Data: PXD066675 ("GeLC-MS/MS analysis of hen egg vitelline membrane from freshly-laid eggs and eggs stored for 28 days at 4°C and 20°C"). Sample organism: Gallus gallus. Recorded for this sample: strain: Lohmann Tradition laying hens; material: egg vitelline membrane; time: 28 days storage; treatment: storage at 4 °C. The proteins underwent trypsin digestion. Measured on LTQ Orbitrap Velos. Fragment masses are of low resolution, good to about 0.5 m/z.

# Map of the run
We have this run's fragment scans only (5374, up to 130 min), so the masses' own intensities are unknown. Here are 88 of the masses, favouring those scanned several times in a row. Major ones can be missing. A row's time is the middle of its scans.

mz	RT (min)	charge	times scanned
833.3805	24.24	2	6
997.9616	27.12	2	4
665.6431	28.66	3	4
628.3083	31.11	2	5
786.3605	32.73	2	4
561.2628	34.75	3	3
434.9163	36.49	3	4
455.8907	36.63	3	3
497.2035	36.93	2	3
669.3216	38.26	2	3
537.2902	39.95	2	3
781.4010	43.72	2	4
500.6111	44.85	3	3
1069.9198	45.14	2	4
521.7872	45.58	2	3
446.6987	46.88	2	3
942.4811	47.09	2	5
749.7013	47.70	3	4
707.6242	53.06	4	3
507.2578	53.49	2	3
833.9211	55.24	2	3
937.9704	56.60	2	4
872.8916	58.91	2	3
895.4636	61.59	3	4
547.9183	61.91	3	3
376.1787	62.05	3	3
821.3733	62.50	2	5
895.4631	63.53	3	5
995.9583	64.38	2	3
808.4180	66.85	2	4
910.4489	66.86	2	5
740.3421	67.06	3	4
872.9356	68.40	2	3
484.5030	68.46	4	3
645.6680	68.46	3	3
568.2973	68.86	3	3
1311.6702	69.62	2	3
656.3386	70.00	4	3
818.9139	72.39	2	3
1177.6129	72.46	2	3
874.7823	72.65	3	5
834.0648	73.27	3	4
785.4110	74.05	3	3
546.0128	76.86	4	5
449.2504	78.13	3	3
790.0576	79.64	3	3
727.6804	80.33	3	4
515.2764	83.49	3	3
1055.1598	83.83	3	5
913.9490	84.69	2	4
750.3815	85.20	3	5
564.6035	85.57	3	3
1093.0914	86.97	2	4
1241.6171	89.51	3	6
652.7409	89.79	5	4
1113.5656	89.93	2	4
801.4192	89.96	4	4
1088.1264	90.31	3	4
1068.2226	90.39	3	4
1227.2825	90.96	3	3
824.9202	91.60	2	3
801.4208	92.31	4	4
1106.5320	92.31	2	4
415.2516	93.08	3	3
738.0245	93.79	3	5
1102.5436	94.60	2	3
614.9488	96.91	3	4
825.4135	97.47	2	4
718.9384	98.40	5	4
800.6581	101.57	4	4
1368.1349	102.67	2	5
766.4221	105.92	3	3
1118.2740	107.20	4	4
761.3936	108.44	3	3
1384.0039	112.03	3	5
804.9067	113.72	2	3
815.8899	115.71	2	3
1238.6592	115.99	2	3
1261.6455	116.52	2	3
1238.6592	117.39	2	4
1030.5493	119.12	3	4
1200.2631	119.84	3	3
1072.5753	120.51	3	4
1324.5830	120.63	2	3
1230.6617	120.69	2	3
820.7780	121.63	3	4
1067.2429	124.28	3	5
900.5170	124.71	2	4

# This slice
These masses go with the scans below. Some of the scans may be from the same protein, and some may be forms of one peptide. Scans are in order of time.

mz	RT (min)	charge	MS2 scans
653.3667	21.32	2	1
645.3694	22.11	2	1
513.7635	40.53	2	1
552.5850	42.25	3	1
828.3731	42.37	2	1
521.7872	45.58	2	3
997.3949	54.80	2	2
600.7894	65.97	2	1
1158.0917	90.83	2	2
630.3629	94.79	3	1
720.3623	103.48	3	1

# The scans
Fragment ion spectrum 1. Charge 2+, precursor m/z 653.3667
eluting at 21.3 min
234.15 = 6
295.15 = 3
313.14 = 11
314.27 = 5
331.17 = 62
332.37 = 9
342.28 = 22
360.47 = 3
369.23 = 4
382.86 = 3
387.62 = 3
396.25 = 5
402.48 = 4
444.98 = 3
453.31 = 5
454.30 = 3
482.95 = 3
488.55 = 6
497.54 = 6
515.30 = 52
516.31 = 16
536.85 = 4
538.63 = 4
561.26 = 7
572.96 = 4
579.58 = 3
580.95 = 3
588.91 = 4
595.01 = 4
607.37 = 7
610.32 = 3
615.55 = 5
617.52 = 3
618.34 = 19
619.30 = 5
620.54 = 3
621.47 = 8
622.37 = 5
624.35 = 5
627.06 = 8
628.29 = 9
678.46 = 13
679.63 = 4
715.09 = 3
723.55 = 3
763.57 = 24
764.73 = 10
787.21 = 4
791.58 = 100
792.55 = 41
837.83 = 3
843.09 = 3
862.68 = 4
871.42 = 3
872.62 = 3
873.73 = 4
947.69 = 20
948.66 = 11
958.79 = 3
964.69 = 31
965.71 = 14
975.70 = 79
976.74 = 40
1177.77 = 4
Best match: GQRPPAALP[+15.9949]APSK (prob. 0.75)
Protein: WAP four-disulfide core domain 2 (WFDC2, A0A8V0YTD7), if the peptide is right
Matched peaks: 234.15 = y2, 313.14 = y3-H2O, 331.17 = y3, 342.28 = b3, 402.48 = y4, 482.95 = y10++, 515.30 = y5, 516.31 = y5 M+1, 607.37 = b6, 610.32 = y6-H2O, 628.29 = y6, 678.46 = b7, 679.63 = b7 M+1, 763.57 = a8, 791.58 = b8, 792.55 = b8 M+1, 947.69 = a10 or y10-NH3, 964.69 = y10, 965.71 = y10 M+1, 975.70 = b10, 976.74 = b10 M+1

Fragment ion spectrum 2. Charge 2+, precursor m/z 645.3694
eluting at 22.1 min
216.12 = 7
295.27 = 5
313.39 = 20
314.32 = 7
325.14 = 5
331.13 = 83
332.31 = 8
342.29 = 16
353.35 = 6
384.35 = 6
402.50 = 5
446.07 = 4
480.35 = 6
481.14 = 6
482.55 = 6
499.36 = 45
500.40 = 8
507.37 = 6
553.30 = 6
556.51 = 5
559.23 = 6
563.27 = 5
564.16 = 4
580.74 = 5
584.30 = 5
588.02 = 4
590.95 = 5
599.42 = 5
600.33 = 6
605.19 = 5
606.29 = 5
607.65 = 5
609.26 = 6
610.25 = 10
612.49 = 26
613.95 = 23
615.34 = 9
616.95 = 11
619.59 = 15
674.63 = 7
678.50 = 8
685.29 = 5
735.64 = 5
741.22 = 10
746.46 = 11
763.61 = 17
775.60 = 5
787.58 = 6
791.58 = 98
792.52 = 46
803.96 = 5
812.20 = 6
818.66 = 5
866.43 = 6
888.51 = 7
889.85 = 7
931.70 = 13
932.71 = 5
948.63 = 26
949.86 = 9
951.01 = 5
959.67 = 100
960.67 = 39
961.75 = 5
Best match: GQRPPAALPAPSK (prob. 0.99)
Protein: WAP four-disulfide core domain 2 (WFDC2, A0A8V0YTD7)
Matched peaks: 313.39 = y3-H2O, 331.13 = y3, 342.29 = b3, 384.35 = y4-H2O, 499.36 = y5, 500.40 = y5 M+1, 612.49 = y6, 616.95 = y12++, 678.50 = b7, 791.58 = b8, 792.52 = b8 M+1, 888.51 = b9, 931.70 = y10-NH3 or a10, 948.63 = y10, 959.67 = b10, 960.67 = b10 M+1

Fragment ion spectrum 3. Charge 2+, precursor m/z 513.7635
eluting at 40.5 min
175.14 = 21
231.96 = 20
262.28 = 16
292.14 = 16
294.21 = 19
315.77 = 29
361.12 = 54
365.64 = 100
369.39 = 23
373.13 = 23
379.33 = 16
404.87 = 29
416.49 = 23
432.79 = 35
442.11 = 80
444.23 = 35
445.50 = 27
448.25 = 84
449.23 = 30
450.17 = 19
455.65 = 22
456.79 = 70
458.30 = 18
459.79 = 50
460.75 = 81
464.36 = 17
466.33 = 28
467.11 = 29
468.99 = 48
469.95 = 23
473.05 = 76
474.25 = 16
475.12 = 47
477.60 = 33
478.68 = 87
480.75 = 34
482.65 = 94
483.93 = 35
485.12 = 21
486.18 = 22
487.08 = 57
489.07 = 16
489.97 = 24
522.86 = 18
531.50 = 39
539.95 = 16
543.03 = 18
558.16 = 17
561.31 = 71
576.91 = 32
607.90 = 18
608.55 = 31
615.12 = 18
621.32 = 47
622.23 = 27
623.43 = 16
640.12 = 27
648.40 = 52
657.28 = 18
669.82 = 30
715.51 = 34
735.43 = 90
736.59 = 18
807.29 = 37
Best match: SGFSSISVSR (prob. 0.99)
Protein: Keratin, type II cytoskeletal 6B (KRT6B, P04259, Homo sapiens) (or a close relative), a common contaminant
Matched peaks: 175.14 = y1, 262.28 = y2, 292.14 = b3, 361.12 = y3 or b4-H2O, 448.25 = y4, 449.23 = y4 M+1, 466.33 = b5, 561.31 = y5, 648.40 = y6, 735.43 = y7, 736.59 = y7 M+1

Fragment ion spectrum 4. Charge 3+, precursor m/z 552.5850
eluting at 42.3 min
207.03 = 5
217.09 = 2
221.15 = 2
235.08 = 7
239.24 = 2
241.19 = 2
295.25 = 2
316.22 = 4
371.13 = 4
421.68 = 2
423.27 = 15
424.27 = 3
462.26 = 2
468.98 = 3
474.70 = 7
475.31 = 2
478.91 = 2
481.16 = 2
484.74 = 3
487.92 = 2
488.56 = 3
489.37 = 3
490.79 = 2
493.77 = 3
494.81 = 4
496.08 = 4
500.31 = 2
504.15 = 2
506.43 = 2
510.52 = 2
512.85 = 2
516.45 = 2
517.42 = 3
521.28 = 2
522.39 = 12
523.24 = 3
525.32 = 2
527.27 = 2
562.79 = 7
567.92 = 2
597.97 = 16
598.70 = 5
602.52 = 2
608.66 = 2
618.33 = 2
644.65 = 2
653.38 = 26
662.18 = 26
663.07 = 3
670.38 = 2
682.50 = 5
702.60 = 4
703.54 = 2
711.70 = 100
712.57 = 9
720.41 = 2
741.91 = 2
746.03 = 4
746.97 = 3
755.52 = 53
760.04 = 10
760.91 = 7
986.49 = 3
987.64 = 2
Best match: FSVQAHGSC[+57.0215]C[+57.0215]VFTR (prob. 0.99)
Protein: Alpha-2-macroglobulin like 1 (A2ML1, A0A8V0ZQ48)
Matched peaks: 235.08 = b2, 316.22 = b3-H2O, 423.27 = y3, 424.27 = y3 M+1, 493.77 = y8++, 522.39 = y4, 523.24 = y4 M+1, 567.92 = b10++, 597.97 = y10++, 653.38 = b6-NH3 or y11-NH3++, 662.18 = y11++, 670.38 = b6, 711.70 = y12++, 986.49 = y8

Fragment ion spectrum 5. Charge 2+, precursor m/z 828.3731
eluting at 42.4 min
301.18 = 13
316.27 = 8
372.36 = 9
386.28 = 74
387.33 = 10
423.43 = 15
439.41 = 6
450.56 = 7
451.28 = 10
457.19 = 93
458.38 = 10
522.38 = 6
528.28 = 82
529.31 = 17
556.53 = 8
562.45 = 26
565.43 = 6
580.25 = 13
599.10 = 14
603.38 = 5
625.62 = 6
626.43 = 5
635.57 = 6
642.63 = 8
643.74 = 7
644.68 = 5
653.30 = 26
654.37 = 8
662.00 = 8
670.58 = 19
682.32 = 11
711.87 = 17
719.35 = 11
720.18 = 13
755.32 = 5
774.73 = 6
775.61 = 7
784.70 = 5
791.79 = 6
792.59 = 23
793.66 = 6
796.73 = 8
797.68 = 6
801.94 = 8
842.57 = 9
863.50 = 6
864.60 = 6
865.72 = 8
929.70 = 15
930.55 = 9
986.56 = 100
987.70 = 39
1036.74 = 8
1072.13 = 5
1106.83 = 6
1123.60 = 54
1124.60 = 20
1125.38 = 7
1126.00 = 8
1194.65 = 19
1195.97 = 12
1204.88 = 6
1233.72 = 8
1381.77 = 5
The same neutral mass as scan 4, at another charge and at about the same time. Shared peaks include that scan's b6, y3, y4, y8 and y11++.
Best match: FSVQAHGSC[+57.0215]C[+57.0215]VFTR (prob. 0.99)
Protein: Alpha-2-macroglobulin like 1 (A2ML1, A0A8V0ZQ48)
Matched peaks: 316.27 = b3-H2O, 423.43 = y3, 522.38 = y4, 562.45 = y9++, 642.63 = a6, 653.30 = b6-NH3, 654.37 = b6-NH3 M+1, 662.00 = y11++, 670.58 = b6, 682.32 = y5, 842.57 = y6, 929.70 = y7, 930.55 = y7 M+1, 986.56 = y8, 987.70 = y8 M+1, 1123.60 = y9, 1124.60 = y9 M+1, 1194.65 = y10, 1233.72 = b11

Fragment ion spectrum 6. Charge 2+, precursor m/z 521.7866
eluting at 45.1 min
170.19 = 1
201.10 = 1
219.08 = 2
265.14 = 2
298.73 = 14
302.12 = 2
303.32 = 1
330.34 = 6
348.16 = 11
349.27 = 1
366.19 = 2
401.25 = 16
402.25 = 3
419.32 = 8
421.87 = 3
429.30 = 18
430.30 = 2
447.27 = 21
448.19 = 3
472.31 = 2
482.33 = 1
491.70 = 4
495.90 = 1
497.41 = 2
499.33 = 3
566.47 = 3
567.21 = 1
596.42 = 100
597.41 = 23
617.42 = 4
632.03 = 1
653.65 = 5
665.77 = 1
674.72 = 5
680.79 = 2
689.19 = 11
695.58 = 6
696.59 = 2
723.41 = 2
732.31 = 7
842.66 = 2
Best match: EAFVPPVQR (prob. 0.99)
Protein: Clusterin (CLU, A0A8V0Y0J2)
Matched peaks: 298.73 = y5++, 348.16 = b3, 402.25 = y3, 419.32 = a4, 421.87 = y7++, 429.30 = b4-H2O, 430.30 = b4-H2O M+1, 447.27 = b4, 448.19 = b4 M+1, 499.33 = y4, 596.42 = y5, 597.41 = y5 M+1, 695.58 = y6, 696.59 = y6 M+1

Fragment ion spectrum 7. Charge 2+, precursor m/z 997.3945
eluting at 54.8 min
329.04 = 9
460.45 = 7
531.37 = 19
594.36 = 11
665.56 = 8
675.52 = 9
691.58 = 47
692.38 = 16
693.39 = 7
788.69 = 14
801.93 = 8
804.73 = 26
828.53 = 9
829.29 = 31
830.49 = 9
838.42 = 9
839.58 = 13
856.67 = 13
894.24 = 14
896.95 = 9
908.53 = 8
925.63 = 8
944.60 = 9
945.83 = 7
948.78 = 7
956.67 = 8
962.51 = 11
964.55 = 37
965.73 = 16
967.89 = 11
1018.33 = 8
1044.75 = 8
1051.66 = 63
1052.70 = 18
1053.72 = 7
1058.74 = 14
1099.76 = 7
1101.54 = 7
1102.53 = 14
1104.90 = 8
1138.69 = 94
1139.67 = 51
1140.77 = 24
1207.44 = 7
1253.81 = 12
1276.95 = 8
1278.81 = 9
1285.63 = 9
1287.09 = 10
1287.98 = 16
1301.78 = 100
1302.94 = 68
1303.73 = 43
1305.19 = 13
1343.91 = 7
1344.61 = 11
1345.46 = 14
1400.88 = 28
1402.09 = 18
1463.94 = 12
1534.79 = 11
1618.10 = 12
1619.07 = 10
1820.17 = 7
Best match: SC[+57.0215]EGC[+57.0215]VYSSC[+57.0215]LC[+57.0215]AGEVR (prob. 0.99)
Protein: Alpha-2-macroglobulin like 1 (A2ML1, A0A8V0ZQ48)
Matched peaks: 460.45 = y4, 531.37 = y5, 594.36 = b5, 675.52 = b6-H2O, 691.58 = y6, 692.38 = y6 M+1, 804.73 = y7, 828.53 = a7, 838.42 = b7-H2O, 856.67 = b7, 925.63 = b8-H2O, 964.55 = y8, 965.73 = y8 M+1, 1051.66 = y9, 1052.70 = y9 M+1, 1138.69 = y10, 1139.67 = y10 M+1, 1285.63 = b11-H2O, 1301.78 = y11, 1302.94 = y11 M+1, 1400.88 = y12, 1534.79 = b13, 1618.10 = y14, 1619.07 = y14 M+1

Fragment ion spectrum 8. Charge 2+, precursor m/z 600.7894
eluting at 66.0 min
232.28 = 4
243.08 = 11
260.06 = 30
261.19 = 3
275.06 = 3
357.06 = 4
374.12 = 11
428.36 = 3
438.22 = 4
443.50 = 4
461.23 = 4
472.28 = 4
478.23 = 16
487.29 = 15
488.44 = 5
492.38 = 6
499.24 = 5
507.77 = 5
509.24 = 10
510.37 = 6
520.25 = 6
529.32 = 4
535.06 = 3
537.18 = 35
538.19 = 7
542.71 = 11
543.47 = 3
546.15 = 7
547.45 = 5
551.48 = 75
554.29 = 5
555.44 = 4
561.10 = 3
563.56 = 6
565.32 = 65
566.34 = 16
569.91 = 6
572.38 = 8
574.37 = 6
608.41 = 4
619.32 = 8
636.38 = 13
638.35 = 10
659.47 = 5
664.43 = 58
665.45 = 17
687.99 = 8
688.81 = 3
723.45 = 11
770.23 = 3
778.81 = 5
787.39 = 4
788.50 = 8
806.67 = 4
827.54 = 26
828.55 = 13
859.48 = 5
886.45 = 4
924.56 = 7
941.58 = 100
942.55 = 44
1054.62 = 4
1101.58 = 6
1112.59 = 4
Best match: no confident match

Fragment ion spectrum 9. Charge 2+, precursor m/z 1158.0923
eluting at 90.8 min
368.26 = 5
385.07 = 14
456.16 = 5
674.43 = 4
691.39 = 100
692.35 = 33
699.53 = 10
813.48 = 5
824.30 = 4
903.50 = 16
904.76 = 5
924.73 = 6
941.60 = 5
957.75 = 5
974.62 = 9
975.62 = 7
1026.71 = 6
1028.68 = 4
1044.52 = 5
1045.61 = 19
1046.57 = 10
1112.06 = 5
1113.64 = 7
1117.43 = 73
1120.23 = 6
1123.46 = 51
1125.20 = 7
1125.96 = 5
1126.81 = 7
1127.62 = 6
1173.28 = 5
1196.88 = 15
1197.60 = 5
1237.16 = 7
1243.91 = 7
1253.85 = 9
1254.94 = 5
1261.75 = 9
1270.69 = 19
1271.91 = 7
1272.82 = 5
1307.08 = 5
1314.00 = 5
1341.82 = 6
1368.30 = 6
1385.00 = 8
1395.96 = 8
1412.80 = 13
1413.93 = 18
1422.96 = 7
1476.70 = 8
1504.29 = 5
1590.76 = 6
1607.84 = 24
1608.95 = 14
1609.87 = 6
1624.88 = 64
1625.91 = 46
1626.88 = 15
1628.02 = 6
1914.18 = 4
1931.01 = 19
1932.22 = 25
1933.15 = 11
Best match: RIDLSNNQISEAAPDAFQGLR (prob. 0.90)
Protein: Slit homolog 2 protein (SLIT2, A0A8V0YDQ7)
Matched peaks: 368.26 = b3-NH3, 674.43 = y6-NH3, 691.39 = y6, 692.35 = y6 M+1, 699.53 = b6, 813.48 = b7, 903.50 = y8, 941.60 = b8, 974.62 = y9, 975.62 = y9 M+1, 1026.71 = a9, 1028.68 = y10-NH3, 1045.61 = y10, 1046.57 = y10 M+1, 1113.64 = a10, 1261.75 = y12, 1270.69 = b11, 1341.82 = b12, 1412.80 = b13, 1607.84 = b15-NH3, 1608.95 = b15-NH3 M+1, 1624.88 = b15, 1625.91 = b15 M+1, 1931.01 = y18

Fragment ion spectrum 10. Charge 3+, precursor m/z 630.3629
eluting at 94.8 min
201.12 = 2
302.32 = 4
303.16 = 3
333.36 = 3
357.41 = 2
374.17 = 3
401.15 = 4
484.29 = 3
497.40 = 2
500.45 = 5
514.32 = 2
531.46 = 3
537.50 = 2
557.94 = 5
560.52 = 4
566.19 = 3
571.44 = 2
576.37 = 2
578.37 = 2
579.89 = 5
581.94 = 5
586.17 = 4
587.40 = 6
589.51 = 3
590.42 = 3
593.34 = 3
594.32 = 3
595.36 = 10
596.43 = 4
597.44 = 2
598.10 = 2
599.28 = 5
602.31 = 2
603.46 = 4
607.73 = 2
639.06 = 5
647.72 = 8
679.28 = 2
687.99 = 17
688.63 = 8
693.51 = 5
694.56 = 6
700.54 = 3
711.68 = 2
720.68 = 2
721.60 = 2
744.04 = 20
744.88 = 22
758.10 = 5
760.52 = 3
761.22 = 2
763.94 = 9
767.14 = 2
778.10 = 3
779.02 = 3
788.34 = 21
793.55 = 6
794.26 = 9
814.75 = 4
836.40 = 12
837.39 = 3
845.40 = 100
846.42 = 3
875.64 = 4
Best match: SLNSLVLYGNKITELPK (prob. 0.99)
Protein: Slit homolog 2 protein (SLIT2, A0A8V0YDQ7)
Matched peaks: 201.12 = b2, 587.40 = y5, 595.36 = b11++, 687.99 = y12++, 700.54 = y6, 744.88 = y13++, 788.34 = y14++, 836.40 = y15-H2O++ or y15-NH3++, 845.40 = y15++

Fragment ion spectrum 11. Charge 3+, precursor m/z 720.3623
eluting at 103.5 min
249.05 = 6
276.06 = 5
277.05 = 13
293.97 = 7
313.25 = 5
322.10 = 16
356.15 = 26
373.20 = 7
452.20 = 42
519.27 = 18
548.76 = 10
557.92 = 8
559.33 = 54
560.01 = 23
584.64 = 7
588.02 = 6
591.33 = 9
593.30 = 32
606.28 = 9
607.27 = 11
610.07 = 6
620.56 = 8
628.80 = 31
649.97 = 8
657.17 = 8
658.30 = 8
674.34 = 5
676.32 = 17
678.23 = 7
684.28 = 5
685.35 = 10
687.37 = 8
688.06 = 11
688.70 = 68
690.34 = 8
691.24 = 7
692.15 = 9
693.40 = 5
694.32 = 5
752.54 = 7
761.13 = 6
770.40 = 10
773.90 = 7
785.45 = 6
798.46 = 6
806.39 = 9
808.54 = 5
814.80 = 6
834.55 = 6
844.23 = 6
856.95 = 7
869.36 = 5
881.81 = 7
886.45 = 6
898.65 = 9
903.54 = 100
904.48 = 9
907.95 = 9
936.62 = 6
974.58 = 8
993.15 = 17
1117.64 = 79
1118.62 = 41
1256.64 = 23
Compared with scan 9, this peptide measures about 156.10 Da lighter. Recurring here: scan 9's y8 and y9. Shifted by that mass: scan 9's b7 to 657.17 (b6 here), b8 to 785.45 (b7 here), b13 to 1256.64 (b12 here).
Best match: IDLSNNQISEAAPDAFQGLR (prob. 0.99)
Protein: Slit homolog 2 protein (SLIT2, A0A8V0YDQ7)
Matched peaks: 452.20 = y8++, 548.76 = b10-H2O++, 557.92 = b10++, 588.02 = y11++, 593.30 = b11++, 620.56 = y5, 628.80 = b12++, 657.17 = b6, 674.34 = y6-NH3, 688.06 = y13++, 770.40 = b15++, 785.45 = b7, 806.39 = y7, 856.95 = y16-H2O++, 886.45 = y8-NH3, 898.65 = b8, 903.54 = y8, 904.48 = y8 M+1, 907.95 = b17++, 936.62 = b18++, 974.58 = y9, 993.15 = b19++, 1256.64 = b12

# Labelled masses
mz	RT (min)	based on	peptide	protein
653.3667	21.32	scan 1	GQRPPAALP[+15.9949]APSK (uncertain)	WFDC2, if the peptide is right
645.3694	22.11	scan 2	GQRPPAALPAPSK	WFDC2
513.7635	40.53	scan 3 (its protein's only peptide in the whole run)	SGFSSISVSR	KRT6B of Homo sapiens (or a close relative), a contaminant (rests on one peptide)
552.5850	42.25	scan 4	FSVQAHGSC[+57.0215]C[+57.0215]VFTR	A2ML1
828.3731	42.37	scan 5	FSVQAHGSC[+57.0215]C[+57.0215]VFTR	A2ML1
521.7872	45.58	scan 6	EAFVPPVQR	CLU
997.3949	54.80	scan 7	SC[+57.0215]EGC[+57.0215]VYSSC[+57.0215]LC[+57.0215]AGEVR	A2ML1
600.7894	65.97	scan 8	no label	-
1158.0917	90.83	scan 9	RIDLSNNQISEAAPDAFQGLR	SLIT2
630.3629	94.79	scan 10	SLNSLVLYGNKITELPK	SLIT2
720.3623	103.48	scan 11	IDLSNNQISEAAPDAFQGLR	SLIT2

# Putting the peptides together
- Scans 4, 5 and 7: 2 peptides of Alpha-2-macroglobulin like 1 (A2ML1, A0A8V0ZQ48). These scans cover residues 410-426 and 873-886 of its 1028 residues.
- Scans 9, 10 and 11: 3 peptides of Slit homolog 2 protein (SLIT2, A0A8V0YDQ7). These scans cover residues 331-368 of its 1513 residues.